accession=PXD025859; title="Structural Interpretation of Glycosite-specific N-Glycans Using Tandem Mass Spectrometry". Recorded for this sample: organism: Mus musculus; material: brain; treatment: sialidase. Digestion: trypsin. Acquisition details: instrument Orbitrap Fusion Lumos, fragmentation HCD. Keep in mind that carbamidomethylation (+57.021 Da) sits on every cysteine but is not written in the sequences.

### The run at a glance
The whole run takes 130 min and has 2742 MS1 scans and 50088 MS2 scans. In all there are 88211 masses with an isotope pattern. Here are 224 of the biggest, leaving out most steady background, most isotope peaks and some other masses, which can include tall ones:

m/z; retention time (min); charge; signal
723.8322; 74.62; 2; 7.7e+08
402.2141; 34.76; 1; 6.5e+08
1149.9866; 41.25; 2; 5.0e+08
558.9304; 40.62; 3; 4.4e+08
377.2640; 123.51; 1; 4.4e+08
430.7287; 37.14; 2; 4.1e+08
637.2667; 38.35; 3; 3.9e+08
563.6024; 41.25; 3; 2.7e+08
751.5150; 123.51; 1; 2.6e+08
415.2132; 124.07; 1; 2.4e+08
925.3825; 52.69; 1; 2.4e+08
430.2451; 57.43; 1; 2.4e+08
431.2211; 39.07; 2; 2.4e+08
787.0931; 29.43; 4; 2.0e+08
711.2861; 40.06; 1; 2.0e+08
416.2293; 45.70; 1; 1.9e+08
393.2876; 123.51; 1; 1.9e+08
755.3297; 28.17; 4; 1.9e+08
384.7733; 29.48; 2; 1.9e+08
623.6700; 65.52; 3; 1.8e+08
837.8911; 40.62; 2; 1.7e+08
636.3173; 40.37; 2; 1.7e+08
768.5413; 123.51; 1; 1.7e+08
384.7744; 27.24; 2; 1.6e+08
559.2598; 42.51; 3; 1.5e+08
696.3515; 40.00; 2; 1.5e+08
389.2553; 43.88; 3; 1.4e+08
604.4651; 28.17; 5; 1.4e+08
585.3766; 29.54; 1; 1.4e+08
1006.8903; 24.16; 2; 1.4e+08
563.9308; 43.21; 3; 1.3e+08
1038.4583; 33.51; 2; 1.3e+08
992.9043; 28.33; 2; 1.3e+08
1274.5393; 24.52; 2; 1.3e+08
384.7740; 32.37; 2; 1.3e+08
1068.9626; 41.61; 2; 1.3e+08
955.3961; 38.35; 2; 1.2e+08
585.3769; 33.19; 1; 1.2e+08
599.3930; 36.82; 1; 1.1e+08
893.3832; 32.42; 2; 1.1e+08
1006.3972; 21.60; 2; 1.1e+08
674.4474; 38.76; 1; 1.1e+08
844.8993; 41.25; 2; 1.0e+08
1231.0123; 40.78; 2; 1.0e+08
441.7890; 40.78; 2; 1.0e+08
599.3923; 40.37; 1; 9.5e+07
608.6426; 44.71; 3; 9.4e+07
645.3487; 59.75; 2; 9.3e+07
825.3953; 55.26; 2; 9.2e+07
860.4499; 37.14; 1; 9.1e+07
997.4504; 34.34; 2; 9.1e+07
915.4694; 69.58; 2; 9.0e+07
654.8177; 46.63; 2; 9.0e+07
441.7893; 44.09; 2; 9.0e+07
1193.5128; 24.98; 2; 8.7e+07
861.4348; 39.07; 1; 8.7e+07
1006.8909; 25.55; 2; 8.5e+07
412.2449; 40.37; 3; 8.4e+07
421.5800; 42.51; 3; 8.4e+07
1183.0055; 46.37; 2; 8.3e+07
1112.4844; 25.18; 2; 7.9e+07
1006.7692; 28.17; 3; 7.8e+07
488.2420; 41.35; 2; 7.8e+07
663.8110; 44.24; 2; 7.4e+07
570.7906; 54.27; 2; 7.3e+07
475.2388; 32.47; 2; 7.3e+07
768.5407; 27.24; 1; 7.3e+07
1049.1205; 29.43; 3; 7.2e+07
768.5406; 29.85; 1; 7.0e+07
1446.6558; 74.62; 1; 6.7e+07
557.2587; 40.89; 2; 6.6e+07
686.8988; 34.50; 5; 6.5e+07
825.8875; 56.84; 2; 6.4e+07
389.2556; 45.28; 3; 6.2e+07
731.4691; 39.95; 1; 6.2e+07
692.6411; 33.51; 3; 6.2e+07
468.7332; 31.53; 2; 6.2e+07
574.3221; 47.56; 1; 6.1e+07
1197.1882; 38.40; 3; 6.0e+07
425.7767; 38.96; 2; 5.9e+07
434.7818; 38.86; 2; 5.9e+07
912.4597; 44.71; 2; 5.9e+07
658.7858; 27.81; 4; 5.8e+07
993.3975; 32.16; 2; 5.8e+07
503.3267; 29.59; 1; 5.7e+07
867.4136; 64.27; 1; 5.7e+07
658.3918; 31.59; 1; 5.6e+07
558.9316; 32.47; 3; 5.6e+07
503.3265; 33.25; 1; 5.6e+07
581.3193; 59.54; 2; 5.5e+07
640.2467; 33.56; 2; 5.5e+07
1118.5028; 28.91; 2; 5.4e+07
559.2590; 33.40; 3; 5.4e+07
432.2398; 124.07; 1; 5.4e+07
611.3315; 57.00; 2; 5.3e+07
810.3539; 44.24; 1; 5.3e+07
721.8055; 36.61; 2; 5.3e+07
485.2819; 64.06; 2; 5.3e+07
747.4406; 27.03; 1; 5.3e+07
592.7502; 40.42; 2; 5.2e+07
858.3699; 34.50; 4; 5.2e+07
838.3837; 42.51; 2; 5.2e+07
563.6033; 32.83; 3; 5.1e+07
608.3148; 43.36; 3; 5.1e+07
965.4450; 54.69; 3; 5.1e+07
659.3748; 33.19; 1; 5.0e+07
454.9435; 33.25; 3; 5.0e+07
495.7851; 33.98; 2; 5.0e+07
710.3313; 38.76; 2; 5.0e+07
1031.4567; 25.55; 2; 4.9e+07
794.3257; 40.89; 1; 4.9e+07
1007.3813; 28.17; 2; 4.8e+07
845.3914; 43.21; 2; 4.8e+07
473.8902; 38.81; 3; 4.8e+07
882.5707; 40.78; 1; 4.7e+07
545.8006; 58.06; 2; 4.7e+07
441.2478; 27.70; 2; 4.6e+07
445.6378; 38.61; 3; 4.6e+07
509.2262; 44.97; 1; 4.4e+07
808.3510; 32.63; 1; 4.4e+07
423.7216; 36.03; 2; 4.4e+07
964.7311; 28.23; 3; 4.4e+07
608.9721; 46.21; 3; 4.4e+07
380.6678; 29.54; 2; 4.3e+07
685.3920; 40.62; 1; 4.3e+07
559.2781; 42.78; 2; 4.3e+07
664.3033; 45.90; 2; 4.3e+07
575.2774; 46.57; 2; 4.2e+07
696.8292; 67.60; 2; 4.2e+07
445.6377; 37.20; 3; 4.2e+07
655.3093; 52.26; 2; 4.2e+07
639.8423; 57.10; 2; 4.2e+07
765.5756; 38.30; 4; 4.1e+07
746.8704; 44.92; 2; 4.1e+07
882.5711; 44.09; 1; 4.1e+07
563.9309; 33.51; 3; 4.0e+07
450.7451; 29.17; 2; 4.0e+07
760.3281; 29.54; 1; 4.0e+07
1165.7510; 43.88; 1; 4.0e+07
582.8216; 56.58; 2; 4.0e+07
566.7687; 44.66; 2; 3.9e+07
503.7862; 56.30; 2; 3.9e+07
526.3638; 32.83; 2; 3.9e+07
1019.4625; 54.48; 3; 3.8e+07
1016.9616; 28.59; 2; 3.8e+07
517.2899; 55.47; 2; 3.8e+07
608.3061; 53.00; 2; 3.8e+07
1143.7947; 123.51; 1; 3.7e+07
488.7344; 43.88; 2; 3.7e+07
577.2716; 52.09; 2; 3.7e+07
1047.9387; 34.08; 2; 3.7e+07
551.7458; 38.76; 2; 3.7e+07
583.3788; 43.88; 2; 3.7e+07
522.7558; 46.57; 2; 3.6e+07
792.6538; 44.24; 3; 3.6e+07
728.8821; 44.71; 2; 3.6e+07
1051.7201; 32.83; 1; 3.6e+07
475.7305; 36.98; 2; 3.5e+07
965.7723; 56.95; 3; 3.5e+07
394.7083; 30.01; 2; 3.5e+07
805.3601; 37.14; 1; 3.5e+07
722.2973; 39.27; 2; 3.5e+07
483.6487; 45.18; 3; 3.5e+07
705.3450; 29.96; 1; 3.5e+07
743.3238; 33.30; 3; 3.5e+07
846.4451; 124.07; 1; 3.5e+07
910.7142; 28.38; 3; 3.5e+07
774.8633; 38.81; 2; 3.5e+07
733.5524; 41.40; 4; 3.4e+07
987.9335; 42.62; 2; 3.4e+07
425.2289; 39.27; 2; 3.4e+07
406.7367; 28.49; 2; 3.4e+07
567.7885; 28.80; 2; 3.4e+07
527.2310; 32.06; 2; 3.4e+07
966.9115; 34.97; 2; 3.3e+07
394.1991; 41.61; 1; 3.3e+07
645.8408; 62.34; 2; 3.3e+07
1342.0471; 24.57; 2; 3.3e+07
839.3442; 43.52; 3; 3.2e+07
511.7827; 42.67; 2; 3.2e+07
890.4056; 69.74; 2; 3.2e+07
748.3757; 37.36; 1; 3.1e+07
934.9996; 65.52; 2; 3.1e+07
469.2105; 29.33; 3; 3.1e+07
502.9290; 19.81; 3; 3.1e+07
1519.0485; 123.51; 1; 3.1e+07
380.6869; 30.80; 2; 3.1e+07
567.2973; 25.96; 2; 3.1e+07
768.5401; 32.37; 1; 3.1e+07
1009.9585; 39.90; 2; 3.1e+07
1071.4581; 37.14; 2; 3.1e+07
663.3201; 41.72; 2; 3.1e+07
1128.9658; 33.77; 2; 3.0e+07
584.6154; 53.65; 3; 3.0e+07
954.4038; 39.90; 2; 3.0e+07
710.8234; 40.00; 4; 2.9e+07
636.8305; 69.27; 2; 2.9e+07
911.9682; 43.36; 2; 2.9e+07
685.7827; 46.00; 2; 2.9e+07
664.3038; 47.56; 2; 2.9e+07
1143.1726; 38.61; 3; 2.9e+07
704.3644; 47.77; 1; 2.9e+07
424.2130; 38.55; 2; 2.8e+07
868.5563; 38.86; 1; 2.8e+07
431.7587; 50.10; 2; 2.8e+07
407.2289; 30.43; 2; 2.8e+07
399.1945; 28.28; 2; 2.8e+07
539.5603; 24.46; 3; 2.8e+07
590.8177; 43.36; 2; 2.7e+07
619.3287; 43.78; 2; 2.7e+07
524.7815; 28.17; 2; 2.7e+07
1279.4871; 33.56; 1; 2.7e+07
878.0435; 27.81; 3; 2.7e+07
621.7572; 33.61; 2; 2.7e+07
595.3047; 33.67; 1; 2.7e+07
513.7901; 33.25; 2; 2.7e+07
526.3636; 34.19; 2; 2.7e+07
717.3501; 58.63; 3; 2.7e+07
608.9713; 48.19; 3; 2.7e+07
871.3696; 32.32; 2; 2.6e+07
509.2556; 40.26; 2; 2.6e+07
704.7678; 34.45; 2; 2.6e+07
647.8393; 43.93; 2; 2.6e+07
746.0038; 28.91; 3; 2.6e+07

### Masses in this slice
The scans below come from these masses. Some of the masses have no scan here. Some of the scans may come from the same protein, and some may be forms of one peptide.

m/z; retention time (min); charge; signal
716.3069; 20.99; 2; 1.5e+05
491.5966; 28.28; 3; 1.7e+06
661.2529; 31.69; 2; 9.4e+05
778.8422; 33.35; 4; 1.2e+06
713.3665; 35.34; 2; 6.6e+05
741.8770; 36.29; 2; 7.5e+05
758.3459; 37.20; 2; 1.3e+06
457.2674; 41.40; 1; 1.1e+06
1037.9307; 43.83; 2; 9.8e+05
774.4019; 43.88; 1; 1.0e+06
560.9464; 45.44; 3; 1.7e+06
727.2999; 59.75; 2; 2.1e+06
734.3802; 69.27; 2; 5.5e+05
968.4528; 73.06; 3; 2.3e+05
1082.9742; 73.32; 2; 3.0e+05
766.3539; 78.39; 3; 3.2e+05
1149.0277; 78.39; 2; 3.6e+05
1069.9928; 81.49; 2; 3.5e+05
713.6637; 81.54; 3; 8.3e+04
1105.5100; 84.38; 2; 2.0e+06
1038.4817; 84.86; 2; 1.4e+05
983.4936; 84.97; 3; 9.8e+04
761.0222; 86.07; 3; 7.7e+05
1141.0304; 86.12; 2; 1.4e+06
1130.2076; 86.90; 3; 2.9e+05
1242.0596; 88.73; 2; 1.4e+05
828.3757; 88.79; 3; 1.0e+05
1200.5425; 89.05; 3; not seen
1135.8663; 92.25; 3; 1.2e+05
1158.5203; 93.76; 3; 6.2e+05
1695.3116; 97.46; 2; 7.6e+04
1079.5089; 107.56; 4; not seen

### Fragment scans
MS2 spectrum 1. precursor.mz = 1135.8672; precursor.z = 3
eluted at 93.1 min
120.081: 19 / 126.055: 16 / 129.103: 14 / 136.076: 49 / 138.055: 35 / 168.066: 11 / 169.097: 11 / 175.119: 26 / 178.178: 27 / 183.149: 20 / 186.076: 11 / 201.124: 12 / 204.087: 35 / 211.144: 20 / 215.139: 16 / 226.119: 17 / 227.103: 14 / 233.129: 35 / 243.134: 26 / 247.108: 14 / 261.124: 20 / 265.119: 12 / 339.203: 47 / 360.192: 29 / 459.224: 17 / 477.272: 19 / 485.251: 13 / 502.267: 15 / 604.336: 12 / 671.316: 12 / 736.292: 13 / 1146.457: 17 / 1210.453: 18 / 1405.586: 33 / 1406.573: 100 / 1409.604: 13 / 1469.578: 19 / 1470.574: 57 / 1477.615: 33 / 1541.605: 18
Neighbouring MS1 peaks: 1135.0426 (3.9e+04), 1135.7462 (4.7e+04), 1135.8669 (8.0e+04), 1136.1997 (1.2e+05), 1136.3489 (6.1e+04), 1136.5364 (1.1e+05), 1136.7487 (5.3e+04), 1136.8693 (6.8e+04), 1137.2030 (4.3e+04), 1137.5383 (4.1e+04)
Labelled peaks: none made
ID: unassigned

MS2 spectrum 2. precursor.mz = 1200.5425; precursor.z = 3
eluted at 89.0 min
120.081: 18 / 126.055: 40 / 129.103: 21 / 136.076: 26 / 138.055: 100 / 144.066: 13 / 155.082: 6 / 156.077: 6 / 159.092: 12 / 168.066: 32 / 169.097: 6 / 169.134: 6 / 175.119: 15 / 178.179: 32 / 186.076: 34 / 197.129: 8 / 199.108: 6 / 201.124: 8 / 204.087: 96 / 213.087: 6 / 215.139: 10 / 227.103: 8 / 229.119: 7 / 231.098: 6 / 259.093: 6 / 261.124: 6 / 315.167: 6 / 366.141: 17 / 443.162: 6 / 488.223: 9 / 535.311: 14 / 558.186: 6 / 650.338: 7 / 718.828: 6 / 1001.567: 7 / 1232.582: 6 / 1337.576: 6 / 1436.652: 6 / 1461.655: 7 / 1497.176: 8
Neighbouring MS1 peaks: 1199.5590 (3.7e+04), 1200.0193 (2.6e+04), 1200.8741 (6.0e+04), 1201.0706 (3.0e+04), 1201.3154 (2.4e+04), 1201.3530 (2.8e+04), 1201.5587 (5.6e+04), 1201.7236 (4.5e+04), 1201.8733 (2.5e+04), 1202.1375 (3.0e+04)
Labelled peaks: 120.081 imm(F), 136.076 imm(Y), 175.119 y1, 315.167 b3, 535.311 y4, 650.338 y5, 718.828 y12++, 1232.582 y21++, 1436.652 y12, 1461.655 y25++, 1497.176 y26++
ID: KADYQAVDDEIEAN(+0.98)IEEIDANEEDIDDGFRR isolated at M+1
Confidence: 0.90
Close rivals: -

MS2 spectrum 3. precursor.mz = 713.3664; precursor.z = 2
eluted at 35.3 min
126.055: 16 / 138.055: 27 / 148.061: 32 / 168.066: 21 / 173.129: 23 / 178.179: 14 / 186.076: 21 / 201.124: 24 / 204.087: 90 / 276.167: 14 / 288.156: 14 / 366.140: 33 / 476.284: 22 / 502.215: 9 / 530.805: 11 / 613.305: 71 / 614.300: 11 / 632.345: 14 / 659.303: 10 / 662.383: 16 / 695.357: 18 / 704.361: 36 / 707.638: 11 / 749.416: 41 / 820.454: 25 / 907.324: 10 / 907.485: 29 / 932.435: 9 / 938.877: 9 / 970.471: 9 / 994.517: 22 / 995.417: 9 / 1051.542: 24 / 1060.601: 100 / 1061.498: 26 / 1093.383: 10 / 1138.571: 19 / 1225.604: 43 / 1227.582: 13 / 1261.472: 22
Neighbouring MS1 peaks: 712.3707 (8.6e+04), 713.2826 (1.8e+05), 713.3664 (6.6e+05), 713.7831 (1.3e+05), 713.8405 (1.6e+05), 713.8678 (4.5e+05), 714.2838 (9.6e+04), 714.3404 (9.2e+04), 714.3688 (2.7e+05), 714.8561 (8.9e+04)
Labelled peaks: 173.129 a2, 201.124 b2, 276.167 y2, 288.156 b3, 476.284 y4, 613.305 y13++, 659.303 b8-H2O, 662.383 y6, 704.361 precursor-H2O++, 749.416 y7, 820.454 y8, 907.485 y9, 932.435 b11-H2O, 994.517 y10, 1051.542 y11, 1138.571 y12, 1225.604 y13
ID: SISSGSSASSVTVTR
Confidence: 0.99
Close rivals: -

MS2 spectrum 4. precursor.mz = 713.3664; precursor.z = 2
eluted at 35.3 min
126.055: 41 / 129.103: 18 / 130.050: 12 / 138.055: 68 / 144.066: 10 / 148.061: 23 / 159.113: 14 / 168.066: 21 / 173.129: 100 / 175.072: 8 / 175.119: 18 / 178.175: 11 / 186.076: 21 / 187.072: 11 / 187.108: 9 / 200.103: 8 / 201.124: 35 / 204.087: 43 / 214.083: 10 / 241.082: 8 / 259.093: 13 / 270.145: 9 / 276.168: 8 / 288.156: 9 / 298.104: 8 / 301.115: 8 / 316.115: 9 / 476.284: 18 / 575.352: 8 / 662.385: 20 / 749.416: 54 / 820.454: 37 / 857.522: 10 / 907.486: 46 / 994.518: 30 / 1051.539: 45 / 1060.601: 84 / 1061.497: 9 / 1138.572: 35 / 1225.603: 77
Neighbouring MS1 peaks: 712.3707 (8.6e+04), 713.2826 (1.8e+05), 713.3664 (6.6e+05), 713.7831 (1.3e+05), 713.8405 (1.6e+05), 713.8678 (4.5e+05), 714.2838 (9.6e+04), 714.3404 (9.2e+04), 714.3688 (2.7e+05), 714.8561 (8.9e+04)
Same precursor as scan 3 and at about the same time. The peaks in common include scan 3's y6, y7, y8, y9, y10, y11, y12 and y13.
Labelled peaks: 159.113 internal-SV-CO, 173.129 a2, 175.072 internal-SS, 175.119 y1, 187.108 internal-SV, 201.124 b2, 270.145 b3-H2O, 276.168 y2, 288.156 b3, 476.284 y4, 575.352 y5, 662.385 y6, 749.416 y7, 820.454 y8, 907.486 y9, 994.518 y10, 1051.539 y11, 1138.572 y12, 1225.603 y13
ID: SISSGSSASSVTVTR
Confidence: 0.99
Close rivals: -

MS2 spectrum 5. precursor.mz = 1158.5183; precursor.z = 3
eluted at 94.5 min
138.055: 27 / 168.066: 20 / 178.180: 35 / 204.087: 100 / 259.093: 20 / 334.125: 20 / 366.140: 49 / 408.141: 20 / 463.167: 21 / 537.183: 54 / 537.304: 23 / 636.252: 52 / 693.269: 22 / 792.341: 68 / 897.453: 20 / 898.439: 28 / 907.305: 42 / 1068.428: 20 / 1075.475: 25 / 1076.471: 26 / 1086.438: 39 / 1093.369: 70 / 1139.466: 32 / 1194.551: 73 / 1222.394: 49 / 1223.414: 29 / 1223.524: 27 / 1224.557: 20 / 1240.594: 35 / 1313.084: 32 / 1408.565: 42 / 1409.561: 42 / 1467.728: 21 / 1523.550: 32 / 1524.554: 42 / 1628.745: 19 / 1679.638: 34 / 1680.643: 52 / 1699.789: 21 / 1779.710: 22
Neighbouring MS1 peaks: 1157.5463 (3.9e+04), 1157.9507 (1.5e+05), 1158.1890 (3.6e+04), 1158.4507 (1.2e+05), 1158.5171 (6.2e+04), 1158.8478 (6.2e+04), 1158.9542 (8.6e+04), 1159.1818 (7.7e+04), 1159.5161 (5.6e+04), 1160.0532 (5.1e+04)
Labelled peaks: 537.304 y4, 897.453 y7, 1068.428 b9-H2O, 1086.438 b9, 1139.466 b10-H2O, 1194.551 y22++
ID: SSWVMTCAYAPSGNFVACGGLDNMCSIYNLK
Confidence: 0.60
Close rivals: -

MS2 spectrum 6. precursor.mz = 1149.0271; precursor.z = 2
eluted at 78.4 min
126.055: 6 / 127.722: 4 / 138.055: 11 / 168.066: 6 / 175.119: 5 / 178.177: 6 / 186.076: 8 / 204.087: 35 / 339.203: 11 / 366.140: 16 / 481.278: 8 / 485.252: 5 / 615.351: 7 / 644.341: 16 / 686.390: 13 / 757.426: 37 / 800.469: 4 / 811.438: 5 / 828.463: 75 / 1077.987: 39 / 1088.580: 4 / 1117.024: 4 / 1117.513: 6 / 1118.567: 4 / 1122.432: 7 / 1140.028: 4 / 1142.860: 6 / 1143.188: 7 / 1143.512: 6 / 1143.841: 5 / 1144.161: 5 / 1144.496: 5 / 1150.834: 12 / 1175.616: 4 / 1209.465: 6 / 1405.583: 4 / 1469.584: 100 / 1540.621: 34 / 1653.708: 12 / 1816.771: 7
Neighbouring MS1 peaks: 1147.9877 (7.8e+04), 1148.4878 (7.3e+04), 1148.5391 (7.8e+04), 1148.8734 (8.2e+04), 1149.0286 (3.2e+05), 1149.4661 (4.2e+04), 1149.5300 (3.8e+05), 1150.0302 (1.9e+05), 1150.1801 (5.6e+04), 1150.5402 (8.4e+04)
Labelled peaks: 175.119 y1, 339.203 internal-PLQ, 481.278 b5, 485.252 y3, 615.351 internal-PLQYL, 644.341 b6, 686.390 internal-PLQYLA, 757.426 b7, 800.469 a8, 811.438 b8-NH3, 828.463 b8, 1077.987 y18++, 1088.580 b10, 1117.024 precursor-CH4SO++, 1122.432 y9, 1140.028 precursor-H2O++, 1175.616 b11, 1209.465 y10, 1405.583 y12-CH4SO, 1469.584 y12, 1540.621 y13, 1653.708 y14, 1816.771 y15
ID: AAPLQYLAPYSGCSM(+15.99)GEYFR
Confidence: 0.90
Close rivals: -

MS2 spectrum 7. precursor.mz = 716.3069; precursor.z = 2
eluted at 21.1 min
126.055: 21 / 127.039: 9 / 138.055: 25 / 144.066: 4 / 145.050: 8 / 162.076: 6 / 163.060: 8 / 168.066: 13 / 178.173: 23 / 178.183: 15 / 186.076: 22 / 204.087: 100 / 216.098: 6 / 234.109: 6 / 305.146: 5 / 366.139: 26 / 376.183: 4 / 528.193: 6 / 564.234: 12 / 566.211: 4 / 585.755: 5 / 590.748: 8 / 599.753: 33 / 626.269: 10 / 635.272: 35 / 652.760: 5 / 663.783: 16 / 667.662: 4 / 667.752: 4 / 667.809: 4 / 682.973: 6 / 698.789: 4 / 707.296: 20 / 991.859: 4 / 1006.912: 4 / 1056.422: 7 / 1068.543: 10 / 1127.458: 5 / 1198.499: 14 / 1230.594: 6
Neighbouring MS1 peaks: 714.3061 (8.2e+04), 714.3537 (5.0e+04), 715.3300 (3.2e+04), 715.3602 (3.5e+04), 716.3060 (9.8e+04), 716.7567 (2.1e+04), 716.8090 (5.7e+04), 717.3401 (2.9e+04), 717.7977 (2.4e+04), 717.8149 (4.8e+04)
Labelled peaks: 216.098 y3-H2O, 234.109 y3, 305.146 y4, 376.183 y5, 564.234 b12++, 590.748 b13-H2O++, 599.753 b13++, 626.269 b14-H2O++, 635.272 b14++, 663.783 b15++, 707.296 precursor-H2O++, 1056.422 b11, 1127.458 b12, 1198.499 b13
ID: EGAHTSGASEEAAAGS
Confidence: 0.90
Close rivals: -

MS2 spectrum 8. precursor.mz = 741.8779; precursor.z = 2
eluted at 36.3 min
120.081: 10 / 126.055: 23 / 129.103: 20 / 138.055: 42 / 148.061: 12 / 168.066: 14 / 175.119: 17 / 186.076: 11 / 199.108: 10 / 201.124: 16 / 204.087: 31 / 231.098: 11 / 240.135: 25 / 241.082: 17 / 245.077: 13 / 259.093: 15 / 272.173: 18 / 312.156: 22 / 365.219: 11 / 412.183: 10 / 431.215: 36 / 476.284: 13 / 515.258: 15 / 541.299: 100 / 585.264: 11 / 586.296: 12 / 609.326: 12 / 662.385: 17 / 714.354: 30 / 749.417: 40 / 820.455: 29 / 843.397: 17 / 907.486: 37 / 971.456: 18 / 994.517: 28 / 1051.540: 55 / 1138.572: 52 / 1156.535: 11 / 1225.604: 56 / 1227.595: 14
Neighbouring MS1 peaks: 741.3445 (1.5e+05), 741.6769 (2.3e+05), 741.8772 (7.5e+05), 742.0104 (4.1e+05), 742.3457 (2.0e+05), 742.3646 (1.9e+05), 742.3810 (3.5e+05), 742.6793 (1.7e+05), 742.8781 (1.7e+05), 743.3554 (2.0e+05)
Compared with scan 3, the neutral mass is about 57.02 Da heavier. Shared peaks include scan 3's y6, y7, y8, y9, y10, y11, y12 and y13.
Labelled peaks: 175.119 y1, 240.135 b3-H2O, 476.284 y4, 662.385 y6, 749.417 y7, 820.455 y8, 907.486 y9, 994.517 y10, 1051.540 y11, 1138.572 y12, 1225.604 y13
ID: GSISSGSSASSVTVTR
Confidence: 0.99
Close rivals: -

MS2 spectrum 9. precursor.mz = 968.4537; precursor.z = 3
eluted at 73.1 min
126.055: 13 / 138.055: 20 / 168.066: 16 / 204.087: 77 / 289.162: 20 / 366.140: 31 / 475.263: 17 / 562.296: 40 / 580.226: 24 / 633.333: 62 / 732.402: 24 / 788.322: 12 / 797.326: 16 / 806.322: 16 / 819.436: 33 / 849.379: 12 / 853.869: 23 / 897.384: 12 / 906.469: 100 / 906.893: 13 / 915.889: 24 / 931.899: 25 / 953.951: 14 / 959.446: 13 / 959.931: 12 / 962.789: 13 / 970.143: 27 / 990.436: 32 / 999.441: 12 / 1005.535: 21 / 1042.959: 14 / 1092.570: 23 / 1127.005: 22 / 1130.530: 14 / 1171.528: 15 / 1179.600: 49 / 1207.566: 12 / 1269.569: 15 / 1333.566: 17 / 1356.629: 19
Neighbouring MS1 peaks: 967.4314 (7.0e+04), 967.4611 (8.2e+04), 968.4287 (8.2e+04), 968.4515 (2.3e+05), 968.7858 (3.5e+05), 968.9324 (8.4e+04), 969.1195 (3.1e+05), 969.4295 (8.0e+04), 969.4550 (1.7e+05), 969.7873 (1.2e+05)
Labelled peaks: 289.162 y3, 475.263 y5, 562.296 y6, 633.333 y7, 732.402 y8, 797.326 b16-H2O++, 819.436 y9, 853.869 b17-H2O++, 897.384 b18-H2O++, 906.469 y10, 990.436 b20-H2O++, 999.441 b20++, 1005.535 y11, 1042.959 b21++, 1092.570 y12, 1127.005 b23-H2O++, 1171.528 b24++, 1179.600 y13, 1207.566 y25++
ID: MAMGVSALTHS(+79.97)PSSSSISSVSSVASSVGGR
Confidence: 0.40
Close rivals: MAMGVSALTHSPS(+79.97)SSSISSVSSVASSVGGR, 0.10; MAMGVS(+79.97)ALTHSPSSSSISSVSSVASSVGGR, 0.10; MAMGVSALTHSPSSS(+79.97)SISSVSSVASSVGGR, 0.10

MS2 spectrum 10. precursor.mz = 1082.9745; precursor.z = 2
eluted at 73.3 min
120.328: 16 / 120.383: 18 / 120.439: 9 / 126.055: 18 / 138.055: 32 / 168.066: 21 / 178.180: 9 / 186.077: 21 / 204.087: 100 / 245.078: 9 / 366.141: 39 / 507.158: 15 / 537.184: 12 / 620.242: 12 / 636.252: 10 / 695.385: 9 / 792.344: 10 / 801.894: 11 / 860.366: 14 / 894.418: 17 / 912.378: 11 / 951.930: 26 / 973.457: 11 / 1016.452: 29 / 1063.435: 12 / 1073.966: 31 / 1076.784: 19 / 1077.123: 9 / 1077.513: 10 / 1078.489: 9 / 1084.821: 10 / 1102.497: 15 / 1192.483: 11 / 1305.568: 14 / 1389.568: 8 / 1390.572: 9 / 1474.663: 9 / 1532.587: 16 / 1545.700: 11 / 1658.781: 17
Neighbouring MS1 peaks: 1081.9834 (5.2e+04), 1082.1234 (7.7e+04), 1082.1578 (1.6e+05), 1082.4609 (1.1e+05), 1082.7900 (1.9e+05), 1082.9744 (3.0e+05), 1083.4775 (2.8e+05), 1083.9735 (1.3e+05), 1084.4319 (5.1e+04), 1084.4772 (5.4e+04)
Labelled peaks: 245.078 y2-H2O, 507.158 y4, 620.242 y5, 860.366 b7, 894.418 b15++, 951.930 b16++, 973.457 b8, 1016.452 b17++, 1073.966 precursor-H2O++, 1102.497 b9, 1192.483 y10, 1305.568 y11, 1474.663 b12, 1545.700 b13, 1658.781 b14
ID: FPEEDEILEKDEALEDED
Confidence: 0.99
Close rivals: -

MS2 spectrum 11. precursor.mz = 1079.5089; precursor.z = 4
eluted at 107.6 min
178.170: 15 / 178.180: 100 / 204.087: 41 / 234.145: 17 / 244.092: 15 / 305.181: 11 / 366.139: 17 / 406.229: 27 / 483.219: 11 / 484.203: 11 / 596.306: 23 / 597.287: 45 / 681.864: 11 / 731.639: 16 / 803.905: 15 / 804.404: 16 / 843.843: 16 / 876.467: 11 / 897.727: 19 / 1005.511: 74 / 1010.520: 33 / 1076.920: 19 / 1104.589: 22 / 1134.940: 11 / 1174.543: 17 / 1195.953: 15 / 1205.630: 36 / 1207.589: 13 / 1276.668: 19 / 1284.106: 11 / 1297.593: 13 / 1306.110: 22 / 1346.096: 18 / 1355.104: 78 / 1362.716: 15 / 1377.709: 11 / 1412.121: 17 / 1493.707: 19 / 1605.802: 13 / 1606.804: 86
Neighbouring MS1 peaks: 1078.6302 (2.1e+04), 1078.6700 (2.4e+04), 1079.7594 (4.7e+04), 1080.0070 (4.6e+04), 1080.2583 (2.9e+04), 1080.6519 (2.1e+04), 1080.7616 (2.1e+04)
Labelled peaks: none made
ID: no confident match

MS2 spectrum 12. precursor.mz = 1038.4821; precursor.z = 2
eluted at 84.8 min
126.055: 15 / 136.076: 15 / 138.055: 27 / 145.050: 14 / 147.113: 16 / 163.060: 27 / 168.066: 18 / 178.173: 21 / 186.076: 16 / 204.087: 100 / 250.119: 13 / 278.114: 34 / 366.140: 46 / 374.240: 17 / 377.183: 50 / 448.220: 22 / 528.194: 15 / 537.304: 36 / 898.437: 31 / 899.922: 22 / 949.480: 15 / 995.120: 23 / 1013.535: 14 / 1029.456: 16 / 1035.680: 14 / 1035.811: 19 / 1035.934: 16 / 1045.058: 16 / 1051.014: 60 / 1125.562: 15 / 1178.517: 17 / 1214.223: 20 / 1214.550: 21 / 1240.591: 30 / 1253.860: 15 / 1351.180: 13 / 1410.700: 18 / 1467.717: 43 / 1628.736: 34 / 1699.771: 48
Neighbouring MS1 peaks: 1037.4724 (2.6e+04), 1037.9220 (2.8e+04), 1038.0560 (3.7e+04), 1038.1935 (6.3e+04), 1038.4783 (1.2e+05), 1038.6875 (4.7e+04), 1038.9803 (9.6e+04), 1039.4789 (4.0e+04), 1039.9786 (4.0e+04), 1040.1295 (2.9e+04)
Labelled peaks: 136.076 imm(Y), 147.113 y1, 374.240 y3, 537.304 y4, 1029.456 precursor-H2O++
ID: NFVACGGLDNMCSIYNLK
Confidence: 0.50
Close rivals: -

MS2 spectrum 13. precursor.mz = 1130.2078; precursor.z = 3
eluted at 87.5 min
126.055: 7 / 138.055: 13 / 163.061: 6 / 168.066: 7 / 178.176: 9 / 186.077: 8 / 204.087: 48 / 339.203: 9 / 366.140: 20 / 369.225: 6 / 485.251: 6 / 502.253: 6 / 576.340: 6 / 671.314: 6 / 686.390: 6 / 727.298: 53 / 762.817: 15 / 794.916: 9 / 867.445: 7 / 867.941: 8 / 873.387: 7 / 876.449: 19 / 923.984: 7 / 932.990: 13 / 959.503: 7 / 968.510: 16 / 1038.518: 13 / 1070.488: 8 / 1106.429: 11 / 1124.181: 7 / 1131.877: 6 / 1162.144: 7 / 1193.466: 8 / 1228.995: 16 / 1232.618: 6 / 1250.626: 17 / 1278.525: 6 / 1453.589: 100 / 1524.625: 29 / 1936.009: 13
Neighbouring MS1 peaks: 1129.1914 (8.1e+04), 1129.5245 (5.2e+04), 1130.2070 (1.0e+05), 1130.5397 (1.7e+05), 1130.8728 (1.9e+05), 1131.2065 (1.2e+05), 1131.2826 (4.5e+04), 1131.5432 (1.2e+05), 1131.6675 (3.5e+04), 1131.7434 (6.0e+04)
Labelled peaks: 339.203 internal-PLQ, 485.251 y3, 576.340 b5, 671.314 y5, 686.390 internal-PLQYLA, 727.298 y12++, 762.817 y13++, 1193.466 y10, 1232.618 b13-H2O, 1250.626 b13, 1453.589 y12, 1524.625 y13, 1936.009 b19
ID: YTIVVSATASDAAPLQYLAPYSGCSMGEYFR
Confidence: 0.90
Close rivals: -

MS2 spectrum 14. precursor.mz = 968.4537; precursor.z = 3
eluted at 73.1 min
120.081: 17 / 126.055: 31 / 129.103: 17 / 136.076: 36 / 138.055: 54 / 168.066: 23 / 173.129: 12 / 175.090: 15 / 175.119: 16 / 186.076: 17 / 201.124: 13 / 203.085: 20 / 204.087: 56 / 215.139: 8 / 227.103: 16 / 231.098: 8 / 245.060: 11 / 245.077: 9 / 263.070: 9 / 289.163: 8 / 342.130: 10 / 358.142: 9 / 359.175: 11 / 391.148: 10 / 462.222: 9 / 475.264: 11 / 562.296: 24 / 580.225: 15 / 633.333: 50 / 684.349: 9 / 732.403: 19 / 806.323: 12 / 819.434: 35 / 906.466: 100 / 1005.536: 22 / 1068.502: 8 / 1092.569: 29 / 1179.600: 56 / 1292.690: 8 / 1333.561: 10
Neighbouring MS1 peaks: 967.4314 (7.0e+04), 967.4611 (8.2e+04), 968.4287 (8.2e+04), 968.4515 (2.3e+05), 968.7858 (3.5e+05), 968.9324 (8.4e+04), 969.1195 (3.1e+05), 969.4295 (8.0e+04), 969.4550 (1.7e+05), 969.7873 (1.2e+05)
Labelled peaks: 173.129 internal-SI-CO, 175.090 a2, 175.119 y1, 201.124 internal-SI, 203.085 b2, 215.139 internal-LT, 289.163 y3, 359.175 internal-AMGV, 391.148 b4, 475.264 y5, 562.296 y6, 633.333 y7, 732.403 y8, 819.434 y9, 906.466 y10, 1005.536 y11, 1068.502 b11-H3PO4, 1092.569 y12, 1179.600 y13, 1292.690 y14
ID: MAMGVSALTHS(+79.97)PSSSSISSVSSVASSVGGR
Confidence: 0.40
Close rivals: MAMGVS(+79.97)ALTHSPSSSSISSVSSVASSVGGR, 0.20; MAMGVSALT(+79.97)HSPSSSSISSVSSVASSVGGR, 0.10; MAMGVSALTHSPSS(+79.97)SSISSVSSVASSVGGR, 0.10

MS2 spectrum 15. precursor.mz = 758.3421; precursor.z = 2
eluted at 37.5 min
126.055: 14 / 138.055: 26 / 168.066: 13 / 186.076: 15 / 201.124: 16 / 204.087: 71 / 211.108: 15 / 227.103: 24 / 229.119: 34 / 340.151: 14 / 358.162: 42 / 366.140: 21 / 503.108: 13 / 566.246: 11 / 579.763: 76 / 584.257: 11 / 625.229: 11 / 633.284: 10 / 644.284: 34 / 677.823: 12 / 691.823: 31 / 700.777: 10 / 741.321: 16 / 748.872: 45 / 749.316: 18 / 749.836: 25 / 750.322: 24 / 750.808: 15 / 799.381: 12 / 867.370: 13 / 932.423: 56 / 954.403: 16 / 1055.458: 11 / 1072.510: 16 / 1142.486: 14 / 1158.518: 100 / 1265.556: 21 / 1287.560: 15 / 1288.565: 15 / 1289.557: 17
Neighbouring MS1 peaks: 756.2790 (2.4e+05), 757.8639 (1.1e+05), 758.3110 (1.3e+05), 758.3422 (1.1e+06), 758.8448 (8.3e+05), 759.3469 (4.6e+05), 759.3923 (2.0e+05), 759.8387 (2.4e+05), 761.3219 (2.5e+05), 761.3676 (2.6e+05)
Labelled peaks: 201.124 a2, 211.108 b2-H2O, 227.103 internal-EP, 229.119 b2, 340.151 b3-H2O, 358.162 b3, 566.246 b5-H2O, 579.763 y10++, 584.257 b5, 633.284 b11-H2O++, 644.284 y11++, 691.823 b12++, 932.423 y8, 1158.518 y10, 1265.556 b11-H2O, 1287.560 y11, 1288.565 y11 13C, 1289.557 y11 13C2
ID: EVEPEPTEEKDVD
Confidence: 0.85
Close rivals: -

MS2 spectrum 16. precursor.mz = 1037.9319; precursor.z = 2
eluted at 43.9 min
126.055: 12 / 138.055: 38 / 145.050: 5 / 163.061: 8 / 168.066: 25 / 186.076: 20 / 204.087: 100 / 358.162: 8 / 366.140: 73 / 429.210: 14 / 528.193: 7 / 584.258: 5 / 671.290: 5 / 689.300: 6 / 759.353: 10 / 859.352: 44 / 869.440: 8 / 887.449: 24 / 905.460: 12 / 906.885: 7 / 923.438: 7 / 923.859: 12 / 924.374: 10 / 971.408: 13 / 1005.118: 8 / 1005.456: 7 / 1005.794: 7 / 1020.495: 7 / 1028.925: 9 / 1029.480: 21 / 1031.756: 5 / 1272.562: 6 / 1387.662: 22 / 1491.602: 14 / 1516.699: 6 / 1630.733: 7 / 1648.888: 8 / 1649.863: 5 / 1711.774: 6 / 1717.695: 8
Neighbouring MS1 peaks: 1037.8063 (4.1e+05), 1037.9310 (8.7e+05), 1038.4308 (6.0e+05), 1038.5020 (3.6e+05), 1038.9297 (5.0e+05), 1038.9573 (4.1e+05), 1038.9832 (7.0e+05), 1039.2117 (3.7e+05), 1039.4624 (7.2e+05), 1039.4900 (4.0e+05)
Compared with scan 15, this peptide measures about 559.18 Da heavier. Recurring here: scan 15's b3 and b5. Shifted by that mass, divided by the ion's charge: scan 15's b12++ to 971.408 (b17++ here), y8 to 1491.602 (y13 here), y10 to 1717.695 (y15 here), y10++ to 859.352 (y15++ here).
Labelled peaks: 358.162 b3, 584.258 b5, 859.352 y15++, 906.885 b16++, 971.408 b17++, 1028.925 precursor-H2O++, 1491.602 y13, 1717.695 y15
ID: EVEPEPTEEKDVDADEED
Confidence: 0.90
Close rivals: -

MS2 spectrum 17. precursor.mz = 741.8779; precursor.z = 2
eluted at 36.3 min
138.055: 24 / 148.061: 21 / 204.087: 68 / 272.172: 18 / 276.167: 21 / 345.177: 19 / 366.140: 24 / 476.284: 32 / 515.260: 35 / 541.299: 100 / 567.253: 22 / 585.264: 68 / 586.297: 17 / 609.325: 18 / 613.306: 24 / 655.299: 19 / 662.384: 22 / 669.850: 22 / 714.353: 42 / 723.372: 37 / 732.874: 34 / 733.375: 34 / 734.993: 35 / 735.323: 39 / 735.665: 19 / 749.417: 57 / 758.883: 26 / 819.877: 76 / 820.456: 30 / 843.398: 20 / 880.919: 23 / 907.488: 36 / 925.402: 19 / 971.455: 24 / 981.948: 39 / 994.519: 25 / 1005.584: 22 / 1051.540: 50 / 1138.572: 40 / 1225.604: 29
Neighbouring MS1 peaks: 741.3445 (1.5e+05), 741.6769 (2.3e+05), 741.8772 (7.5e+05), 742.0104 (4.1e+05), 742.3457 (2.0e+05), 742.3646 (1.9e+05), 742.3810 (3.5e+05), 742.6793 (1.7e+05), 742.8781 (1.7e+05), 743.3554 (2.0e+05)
The same precursor as scan 8 and at about the same time. The peaks in common include scan 8's y6, y7, y8, y9, y10, y11, y12 and y13.
Labelled peaks: 276.167 y2, 345.177 b4, 476.284 y4, 613.306 y13++, 662.384 y6, 669.850 y14++, 732.874 precursor-H2O++, 733.375 precursor-H2O++ 13C, 749.417 y7, 820.456 y8, 907.488 y9, 994.519 y10, 1051.540 y11, 1138.572 y12, 1225.604 y13
ID: GSISSGSSASSVTVTR
Confidence: 0.99
Close rivals: -

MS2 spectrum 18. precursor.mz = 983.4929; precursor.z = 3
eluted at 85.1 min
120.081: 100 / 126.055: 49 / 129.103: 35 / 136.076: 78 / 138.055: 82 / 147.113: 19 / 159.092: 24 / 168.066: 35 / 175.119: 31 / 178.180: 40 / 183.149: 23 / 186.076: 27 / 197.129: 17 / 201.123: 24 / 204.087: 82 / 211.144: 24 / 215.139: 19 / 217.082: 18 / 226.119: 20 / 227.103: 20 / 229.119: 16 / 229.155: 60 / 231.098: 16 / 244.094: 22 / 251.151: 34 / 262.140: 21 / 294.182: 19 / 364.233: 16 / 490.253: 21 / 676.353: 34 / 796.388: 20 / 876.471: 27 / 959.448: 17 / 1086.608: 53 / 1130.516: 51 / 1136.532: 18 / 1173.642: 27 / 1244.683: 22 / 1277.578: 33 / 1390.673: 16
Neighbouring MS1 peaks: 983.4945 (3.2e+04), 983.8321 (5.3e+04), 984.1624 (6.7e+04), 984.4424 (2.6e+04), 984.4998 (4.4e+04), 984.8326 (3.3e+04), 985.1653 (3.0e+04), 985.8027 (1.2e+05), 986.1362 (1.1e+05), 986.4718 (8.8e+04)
Labelled peaks: 120.081 imm(F), 129.103 y1-H2O, 136.076 imm(Y), 147.113 y1, 183.149 internal-PL-CO, 197.129 internal-LT-H2O, 201.123 internal-TV, 211.144 internal-PL, 215.139 internal-LT, 217.082 internal-Q(+0.98)S, 229.119 internal-ID, 244.094 internal-NE, 251.151 b2, 262.140 y2, 364.233 b3, 490.253 y4, 676.353 y6, 796.388 b7, 876.471 y8, 959.448 b8, 1086.608 y10, 1130.516 b10, 1173.642 y11, 1244.683 y12, 1277.578 b11, 1390.673 b12
ID: LHLQ(+0.98)STDYGNFLANEASPLTVSVIDDK
Confidence: 0.90
Close rivals: -

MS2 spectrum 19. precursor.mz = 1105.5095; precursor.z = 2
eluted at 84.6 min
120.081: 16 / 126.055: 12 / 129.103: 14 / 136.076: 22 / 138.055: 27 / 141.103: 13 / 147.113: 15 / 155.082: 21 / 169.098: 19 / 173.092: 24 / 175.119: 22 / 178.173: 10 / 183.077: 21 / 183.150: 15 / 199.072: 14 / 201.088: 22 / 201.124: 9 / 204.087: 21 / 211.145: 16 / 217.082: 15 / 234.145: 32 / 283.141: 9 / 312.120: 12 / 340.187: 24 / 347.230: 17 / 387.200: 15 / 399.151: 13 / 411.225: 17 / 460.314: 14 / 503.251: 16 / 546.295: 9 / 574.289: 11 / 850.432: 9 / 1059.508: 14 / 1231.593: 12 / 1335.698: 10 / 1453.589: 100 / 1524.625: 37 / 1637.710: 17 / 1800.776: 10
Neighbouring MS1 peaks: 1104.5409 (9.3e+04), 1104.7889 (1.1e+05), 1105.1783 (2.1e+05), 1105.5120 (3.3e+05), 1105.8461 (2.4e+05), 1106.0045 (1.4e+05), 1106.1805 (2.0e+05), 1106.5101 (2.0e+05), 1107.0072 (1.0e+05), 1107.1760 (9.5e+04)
Labelled peaks: 120.081 imm(F), 136.076 imm(Y), 141.103 a2, 169.098 b2, 175.119 y1, 1453.589 y12, 1524.625 y13, 1637.710 y14, 1800.776 y15
ID: APLQYLAPYSGCSMGEYFR
Confidence: 0.90
Close rivals: -

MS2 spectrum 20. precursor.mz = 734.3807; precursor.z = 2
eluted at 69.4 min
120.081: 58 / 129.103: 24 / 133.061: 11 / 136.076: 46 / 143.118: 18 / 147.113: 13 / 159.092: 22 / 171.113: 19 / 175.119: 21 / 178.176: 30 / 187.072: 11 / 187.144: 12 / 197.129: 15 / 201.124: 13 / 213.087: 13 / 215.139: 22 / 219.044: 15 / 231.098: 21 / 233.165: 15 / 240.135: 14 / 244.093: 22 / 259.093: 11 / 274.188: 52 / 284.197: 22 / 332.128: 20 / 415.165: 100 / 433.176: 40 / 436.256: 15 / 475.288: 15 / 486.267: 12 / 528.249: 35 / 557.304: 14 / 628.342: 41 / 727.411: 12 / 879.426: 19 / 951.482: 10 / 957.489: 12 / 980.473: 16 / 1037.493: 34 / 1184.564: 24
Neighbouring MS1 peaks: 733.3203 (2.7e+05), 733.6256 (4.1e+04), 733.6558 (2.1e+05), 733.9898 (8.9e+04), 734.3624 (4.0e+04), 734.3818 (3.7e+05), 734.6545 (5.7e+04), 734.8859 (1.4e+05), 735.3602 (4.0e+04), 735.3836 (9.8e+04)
Labelled peaks: 120.081 imm(F), 129.103 y1-H2O, 143.118 a2, 147.113 y1, 171.113 b2, 284.197 b3, 475.288 y4, 628.342 b7-H2O, 879.426 y8, 980.473 y9, 1037.493 y10, 1184.564 y11
ID: GLIFGTGTMDSQIK
Confidence: 0.99
Close rivals: -

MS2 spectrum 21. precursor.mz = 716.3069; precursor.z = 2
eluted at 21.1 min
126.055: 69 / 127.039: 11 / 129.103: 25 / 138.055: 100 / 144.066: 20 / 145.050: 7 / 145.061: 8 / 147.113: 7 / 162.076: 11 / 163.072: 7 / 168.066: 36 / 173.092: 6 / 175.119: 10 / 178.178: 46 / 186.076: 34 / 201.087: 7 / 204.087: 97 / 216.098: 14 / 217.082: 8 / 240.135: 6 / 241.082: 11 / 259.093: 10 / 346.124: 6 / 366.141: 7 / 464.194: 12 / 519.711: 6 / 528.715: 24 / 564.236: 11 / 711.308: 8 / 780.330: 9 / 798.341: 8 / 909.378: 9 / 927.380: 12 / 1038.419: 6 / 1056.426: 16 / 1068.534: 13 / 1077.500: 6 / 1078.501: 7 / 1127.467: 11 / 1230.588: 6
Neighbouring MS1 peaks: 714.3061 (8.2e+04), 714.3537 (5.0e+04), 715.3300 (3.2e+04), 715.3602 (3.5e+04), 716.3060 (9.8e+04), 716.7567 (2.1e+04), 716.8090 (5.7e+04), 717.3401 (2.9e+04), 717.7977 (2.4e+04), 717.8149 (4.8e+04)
The same precursor as scan 7 and at about the same time. Recurring here: scan 7's b11, b12 and b12++.
Labelled peaks: 145.061 y2-H2O, 163.072 y2, 216.098 y3-H2O, 346.124 internal-SEE, 464.194 b10++, 519.711 b11-H2O++, 528.715 b11++, 564.236 b12++, 711.308 b8, 780.330 b9-H2O, 798.341 b9, 909.378 b10-H2O, 927.380 b10, 1038.419 b11-H2O, 1056.426 b11, 1127.467 b12
ID: EGAHTSGASEEAAAGS
Confidence: 0.90
Close rivals: -

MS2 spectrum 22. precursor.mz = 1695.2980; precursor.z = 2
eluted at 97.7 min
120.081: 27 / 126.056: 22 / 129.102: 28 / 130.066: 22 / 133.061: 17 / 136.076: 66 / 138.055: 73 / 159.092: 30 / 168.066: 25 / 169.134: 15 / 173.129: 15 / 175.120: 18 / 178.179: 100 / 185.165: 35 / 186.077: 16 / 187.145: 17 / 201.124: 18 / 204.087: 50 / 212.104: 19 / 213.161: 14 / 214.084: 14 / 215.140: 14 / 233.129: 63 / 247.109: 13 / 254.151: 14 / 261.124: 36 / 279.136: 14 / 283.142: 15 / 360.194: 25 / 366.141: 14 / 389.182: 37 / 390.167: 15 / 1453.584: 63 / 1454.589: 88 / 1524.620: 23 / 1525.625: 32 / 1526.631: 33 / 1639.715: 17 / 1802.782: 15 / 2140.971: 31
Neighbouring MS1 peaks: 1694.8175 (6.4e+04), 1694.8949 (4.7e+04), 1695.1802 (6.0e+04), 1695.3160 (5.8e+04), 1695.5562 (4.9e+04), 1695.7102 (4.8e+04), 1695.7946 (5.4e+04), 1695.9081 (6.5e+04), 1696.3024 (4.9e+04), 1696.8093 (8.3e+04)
Labelled peaks: 120.081 imm(F), 136.076 imm(Y), 175.120 y1, 247.109 b2-H2O, 360.194 b3-H2O, 1453.584 y12, 1454.589 y12 13C, 1524.620 y13, 1525.625 y13 13C, 1526.631 y13 13C2
ID: YTIVVSATASDAAPLQ(+0.98)YLAPYSGCSMGEYFR
Confidence: 0.40
Close rivals: -

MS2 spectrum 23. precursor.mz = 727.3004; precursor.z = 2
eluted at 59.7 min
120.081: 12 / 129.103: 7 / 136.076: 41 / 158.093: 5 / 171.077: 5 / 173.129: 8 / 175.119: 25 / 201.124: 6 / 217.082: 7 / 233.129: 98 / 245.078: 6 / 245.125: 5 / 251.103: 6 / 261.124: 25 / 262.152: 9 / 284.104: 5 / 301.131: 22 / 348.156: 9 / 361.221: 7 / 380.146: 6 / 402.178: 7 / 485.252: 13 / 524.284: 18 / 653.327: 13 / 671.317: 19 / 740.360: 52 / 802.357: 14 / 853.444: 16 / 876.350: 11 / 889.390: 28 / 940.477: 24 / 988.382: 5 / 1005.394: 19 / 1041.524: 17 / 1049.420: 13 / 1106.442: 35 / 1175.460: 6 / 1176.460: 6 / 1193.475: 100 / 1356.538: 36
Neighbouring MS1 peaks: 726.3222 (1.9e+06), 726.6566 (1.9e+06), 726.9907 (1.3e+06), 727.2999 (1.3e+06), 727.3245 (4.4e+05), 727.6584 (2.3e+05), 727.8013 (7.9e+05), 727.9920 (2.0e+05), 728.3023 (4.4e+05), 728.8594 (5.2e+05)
Against scan 13, the neutral mass is about 1935.02 Da lighter. Shared peaks include that scan's y3, y5 and y10.
Labelled peaks: 120.081 imm(F), 136.076 imm(Y), 158.093 y1-NH3, 175.119 y1, 233.129 a2, 251.103 internal-YS, 261.124 b2, 348.156 b3, 485.252 y3, 671.317 y5, 802.357 y6, 889.390 y7, 1049.420 y8, 1106.442 y9, 1175.460 y10-H2O, 1176.460 y10-H2O 13C, 1193.475 y10, 1356.538 y11
ID: PYSGCSMGEYFR
Confidence: 0.99
Close rivals: -

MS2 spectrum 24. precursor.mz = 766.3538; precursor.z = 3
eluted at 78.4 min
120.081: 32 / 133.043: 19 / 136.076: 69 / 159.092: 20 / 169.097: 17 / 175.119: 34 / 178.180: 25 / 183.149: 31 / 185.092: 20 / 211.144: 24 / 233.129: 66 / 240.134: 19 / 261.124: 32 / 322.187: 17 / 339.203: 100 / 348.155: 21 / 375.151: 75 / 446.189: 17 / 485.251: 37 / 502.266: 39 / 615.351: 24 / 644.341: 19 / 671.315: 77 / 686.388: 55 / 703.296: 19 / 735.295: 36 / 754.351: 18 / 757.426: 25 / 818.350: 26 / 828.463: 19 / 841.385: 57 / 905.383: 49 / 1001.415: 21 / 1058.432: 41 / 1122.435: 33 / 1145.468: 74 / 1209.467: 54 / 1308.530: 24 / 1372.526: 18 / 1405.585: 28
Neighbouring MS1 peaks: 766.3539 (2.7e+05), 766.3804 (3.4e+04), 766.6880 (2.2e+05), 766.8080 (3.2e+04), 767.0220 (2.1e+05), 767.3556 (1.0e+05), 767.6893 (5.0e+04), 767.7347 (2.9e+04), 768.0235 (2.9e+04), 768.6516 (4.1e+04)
Same neutral mass as scan 6, in a different charge state and at about the same time. The peaks in common include scan 6's b6, b7, b8, y1, y3, y9 and y10.
Labelled peaks: 120.081 imm(F), 133.043 imm(C(cam)), 136.076 imm(Y), 175.119 y1, 240.134 b3, 322.187 y2, 339.203 internal-PLQ, 348.155 internal-PYS, 485.251 y3, 502.266 internal-PLQY, 615.351 internal-PLQYL, 644.341 b6, 671.315 y5, 686.388 internal-PLQYLA, 703.296 y12-CH4SO++, 735.295 y12++, 754.351 y6-CH4SO, 757.426 b7, 818.350 y6, 828.463 b8, 841.385 y7-CH4SO, 905.383 y7, 1001.415 y8-CH4SO, 1058.432 y9-CH4SO, 1122.435 y9, 1145.468 y10-CH4SO, 1209.467 y10, 1308.530 y11-CH4SO, 1372.526 y11, 1405.585 y12-CH4SO
ID: AAPLQYLAPYSGCSM(+15.99)GEYFR
Confidence: 0.99
Close rivals: -

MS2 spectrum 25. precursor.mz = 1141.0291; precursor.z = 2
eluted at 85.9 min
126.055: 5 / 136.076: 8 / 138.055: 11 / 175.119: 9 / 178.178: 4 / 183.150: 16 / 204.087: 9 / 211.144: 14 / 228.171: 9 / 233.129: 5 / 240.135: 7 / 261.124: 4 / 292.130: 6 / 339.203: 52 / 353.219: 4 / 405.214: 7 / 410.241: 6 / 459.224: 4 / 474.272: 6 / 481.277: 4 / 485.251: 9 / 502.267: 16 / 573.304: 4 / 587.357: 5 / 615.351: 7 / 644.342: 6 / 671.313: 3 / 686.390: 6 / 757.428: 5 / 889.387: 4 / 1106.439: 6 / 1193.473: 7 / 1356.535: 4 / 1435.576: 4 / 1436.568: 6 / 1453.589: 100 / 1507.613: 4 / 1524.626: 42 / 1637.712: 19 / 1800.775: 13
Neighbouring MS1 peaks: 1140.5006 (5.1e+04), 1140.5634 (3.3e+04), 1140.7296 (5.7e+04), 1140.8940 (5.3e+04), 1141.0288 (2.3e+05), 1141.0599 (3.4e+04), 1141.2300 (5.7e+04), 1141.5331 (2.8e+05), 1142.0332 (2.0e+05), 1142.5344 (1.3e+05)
Relative to scan 24, the neutral mass is about 16.00 Da lighter. Recurring here: that scan's b3, b6, b7, y1, y3 and y5. Moved by the same mass: scan 24's y7 to 889.387, y9 to 1106.439, y10 to 1193.473, y11 to 1356.535.
Labelled peaks: 136.076 imm(Y), 175.119 y1, 183.150 internal-PL-CO, 211.144 internal-PL, 233.129 internal-PY-CO, 240.135 b3, 261.124 internal-PY, 292.130 internal-QY, 339.203 internal-PLQ, 353.219 b4, 405.214 internal-LQY, 410.241 internal-APLQ, 481.277 b5, 485.251 y3, 502.267 internal-PLQY, 615.351 internal-PLQYL, 644.342 b6, 671.313 y5, 686.390 internal-PLQYLA, 757.428 b7, 889.387 y7, 1106.439 y9, 1193.473 y10, 1356.535 y11, 1435.576 y12-H2O, 1436.568 y12-NH3, 1453.589 y12, 1507.613 y13-NH3, 1524.626 y13, 1637.712 y14, 1800.775 y15
ID: AAPLQYLAPYSGCSMGEYFR
Confidence: 0.99
Close rivals: -

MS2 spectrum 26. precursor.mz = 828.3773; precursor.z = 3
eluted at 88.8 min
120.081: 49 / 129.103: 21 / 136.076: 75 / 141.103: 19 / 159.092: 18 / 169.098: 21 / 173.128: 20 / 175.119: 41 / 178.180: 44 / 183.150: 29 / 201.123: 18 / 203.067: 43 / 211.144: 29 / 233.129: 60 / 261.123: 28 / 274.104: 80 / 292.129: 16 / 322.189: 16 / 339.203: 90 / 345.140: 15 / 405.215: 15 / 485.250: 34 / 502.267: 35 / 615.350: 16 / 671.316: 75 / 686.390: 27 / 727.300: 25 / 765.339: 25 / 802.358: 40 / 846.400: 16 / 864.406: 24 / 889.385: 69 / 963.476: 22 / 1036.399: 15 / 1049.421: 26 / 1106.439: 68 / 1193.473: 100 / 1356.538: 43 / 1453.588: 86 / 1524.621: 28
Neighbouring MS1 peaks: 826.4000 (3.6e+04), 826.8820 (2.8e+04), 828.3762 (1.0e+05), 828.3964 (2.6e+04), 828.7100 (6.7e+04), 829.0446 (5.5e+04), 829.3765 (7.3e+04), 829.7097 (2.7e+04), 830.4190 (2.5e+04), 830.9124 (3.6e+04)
Compared with scan 25, the neutral mass is about 202.07 Da heavier. The peaks in common include that scan's y3, y5, y7, y9, y10, y11, y12 and y13. Shifted by that mass: scan 25's b6 to 846.400 (b8 here).
Labelled peaks: 120.081 imm(F), 136.076 imm(Y), 141.103 internal-AP-CO, 169.098 internal-AP, 175.119 y1, 183.150 internal-PL-CO, 203.067 b2, 211.144 internal-PL, 233.129 internal-PY-CO, 261.123 internal-PY, 274.104 b3, 292.129 internal-QY, 322.189 y2, 339.203 internal-PLQ, 345.140 b4, 405.215 internal-LQY, 485.250 y3, 502.267 internal-PLQY, 615.350 internal-PLQYL, 671.316 y5, 686.390 internal-PLQYLA, 727.300 y12++, 802.358 y6, 846.400 b8, 889.385 y7, 1049.421 y8, 1106.439 y9, 1193.473 y10, 1356.538 y11, 1453.588 y12, 1524.621 y13
ID: SDAAPLQYLAPYSGCSMGEYFR
Confidence: 0.99
Close rivals: -

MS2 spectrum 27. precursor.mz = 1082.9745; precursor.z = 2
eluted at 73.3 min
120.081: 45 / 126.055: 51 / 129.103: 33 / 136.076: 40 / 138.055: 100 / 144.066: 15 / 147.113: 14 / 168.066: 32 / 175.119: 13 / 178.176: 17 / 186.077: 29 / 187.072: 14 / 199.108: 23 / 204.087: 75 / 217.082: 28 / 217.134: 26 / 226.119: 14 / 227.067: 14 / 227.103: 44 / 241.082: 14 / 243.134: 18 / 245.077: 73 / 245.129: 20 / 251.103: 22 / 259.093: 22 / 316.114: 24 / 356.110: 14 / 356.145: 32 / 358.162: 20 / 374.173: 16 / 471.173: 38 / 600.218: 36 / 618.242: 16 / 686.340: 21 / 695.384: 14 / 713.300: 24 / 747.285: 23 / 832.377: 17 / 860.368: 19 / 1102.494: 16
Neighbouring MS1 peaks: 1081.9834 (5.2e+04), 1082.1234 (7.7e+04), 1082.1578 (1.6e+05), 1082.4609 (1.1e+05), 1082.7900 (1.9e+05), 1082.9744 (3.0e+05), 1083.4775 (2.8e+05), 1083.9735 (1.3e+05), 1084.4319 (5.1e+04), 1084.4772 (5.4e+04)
Labelled peaks: 120.081 imm(F), 217.134 a2, 245.077 y2-H2O, 245.129 b2, 316.114 internal-DEA, 356.145 internal-PEE, 358.162 internal-DEI, 374.173 b3, 471.173 internal-PEED, 600.218 internal-PEEDE, 618.242 b5, 713.300 internal-PEEDEI, 747.285 b6, 832.377 a7, 860.368 b7, 1102.494 b9
ID: FPEEDEILEKDEALEDED
Confidence: 0.75
Close rivals: -

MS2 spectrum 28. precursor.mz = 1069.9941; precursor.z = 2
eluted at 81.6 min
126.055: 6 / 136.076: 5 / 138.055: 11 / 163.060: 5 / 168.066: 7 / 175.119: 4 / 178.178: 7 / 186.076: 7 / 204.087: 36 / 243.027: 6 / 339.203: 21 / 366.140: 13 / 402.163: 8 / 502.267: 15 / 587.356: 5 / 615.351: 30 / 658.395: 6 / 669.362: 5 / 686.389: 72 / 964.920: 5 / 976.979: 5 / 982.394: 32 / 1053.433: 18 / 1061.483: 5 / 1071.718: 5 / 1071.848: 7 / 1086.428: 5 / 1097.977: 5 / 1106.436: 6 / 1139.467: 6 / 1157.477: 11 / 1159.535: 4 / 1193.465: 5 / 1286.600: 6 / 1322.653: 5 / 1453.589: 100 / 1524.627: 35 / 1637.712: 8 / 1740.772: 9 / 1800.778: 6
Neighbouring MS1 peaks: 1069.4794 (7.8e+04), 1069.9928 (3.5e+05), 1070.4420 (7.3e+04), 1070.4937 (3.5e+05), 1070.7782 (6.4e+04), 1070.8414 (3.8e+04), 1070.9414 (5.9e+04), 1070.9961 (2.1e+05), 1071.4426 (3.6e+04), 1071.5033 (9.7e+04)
Compared with scan 19, this peptide measures about 71.03 Da lighter. Shared peaks include that scan's y1, y12, y13, y14 and y15.
Labelled peaks: 136.076 imm(Y), 175.119 y1, 339.203 b3, 502.267 b4, 587.356 a5, 615.351 b5, 658.395 a6, 669.362 b6-NH3, 686.389 b6, 964.920 y16++, 1061.483 precursor-NH3++, 1106.436 y9, 1193.465 y10, 1453.589 y12, 1524.627 y13, 1637.712 y14, 1800.778 y15
ID: PLQYLAPYSGCSMGEYFR
Confidence: 0.90
Close rivals: -

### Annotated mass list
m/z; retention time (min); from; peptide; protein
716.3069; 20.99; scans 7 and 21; EGAHTSGASEEAAAGS; Madd
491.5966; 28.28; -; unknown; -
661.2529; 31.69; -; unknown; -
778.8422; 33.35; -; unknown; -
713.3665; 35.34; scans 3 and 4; SISSGSSASSVTVTR; Lmna
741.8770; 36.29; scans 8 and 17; GSISSGSSASSVTVTR; Lmna
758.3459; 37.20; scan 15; EVEPEPTEEKDVD; Eif2s2
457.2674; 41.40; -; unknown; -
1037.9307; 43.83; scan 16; EVEPEPTEEKDVDADEED; Eif2s2
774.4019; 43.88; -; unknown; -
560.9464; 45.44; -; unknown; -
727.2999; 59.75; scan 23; PYSGCSMGEYFR; Atp5f1a
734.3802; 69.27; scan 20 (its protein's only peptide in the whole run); GLIFGTGTMDSQIK; Prpf19 (rests on one peptide)
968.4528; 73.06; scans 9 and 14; MAMGVSALTHS(+79.97)PSSSSISSVSSVASSVGGR (only a guess); Clip2, if the peptide is right
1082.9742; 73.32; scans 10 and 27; FPEEDEILEKDEALEDED; Eif2s2
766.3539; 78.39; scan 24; AAPLQYLAPYSGCSM(+15.99)GEYFR; Atp5f1a
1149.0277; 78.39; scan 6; AAPLQYLAPYSGCSM(+15.99)GEYFR; Atp5f1a
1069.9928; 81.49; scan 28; PLQYLAPYSGCSMGEYFR; Atp5f1a
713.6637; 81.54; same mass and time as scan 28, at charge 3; PLQYLAPYSGCSMGEYFR; Atp5f1a
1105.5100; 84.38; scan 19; APLQYLAPYSGCSMGEYFR; Atp5f1a
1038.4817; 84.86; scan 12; NFVACGGLDNMCSIYNLK (only a guess); Gnb3, if the peptide is right
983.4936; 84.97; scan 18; LHLQ(+0.98)STDYGNFLANEASPLTVSVIDDK; Atp6v0d1
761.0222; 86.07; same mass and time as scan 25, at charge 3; AAPLQYLAPYSGCSMGEYFR; Atp5f1a
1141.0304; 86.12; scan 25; AAPLQYLAPYSGCSMGEYFR; Atp5f1a
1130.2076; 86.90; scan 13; YTIVVSATASDAAPLQYLAPYSGCSMGEYFR; Atp5f1a
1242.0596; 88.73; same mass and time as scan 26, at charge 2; SDAAPLQYLAPYSGCSMGEYFR; Atp5f1a
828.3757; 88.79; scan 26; SDAAPLQYLAPYSGCSMGEYFR; Atp5f1a
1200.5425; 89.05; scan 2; KADYQAVDDEIEAN(+0.98)IEEIDANEEDIDDGFRR isolated at M+1; Capn2
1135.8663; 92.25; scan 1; unknown; -
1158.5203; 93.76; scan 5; SSWVMTCAYAPSGNFVACGGLDNMCSIYNLK (uncertain); Gnb3, if the peptide is right
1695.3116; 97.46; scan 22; YTIVVSATASDAAPLQ(+0.98)YLAPYSGCSMGEYFR (only a guess); Atp5f1a, if the peptide is right
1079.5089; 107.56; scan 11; unknown; -

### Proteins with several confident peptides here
- Scans 3, 4, 8 and 17: 2 peptides of Prelamin-A/C (Lmna, P48678). These scans cover residues 610-625 of its 665 residues.
- Scans 6, 13, 19, 23, 24, 25, 26 and 28: 6 peptides of ATP synthase F(1) complex subunit alpha, mitochondrial (Atp5f1a, Q03265). These scans cover residues 271-301 of its 553 residues. Scan 22 may belong here too.
- Scans 10, 15 and 16: 3 peptides of Eukaryotic translation initiation factor 2 subunit 2 (Eif2s2, Q99L45). These scans cover residues 43-60 and 133-150 of its 331 residues. Scan 27 may belong here too.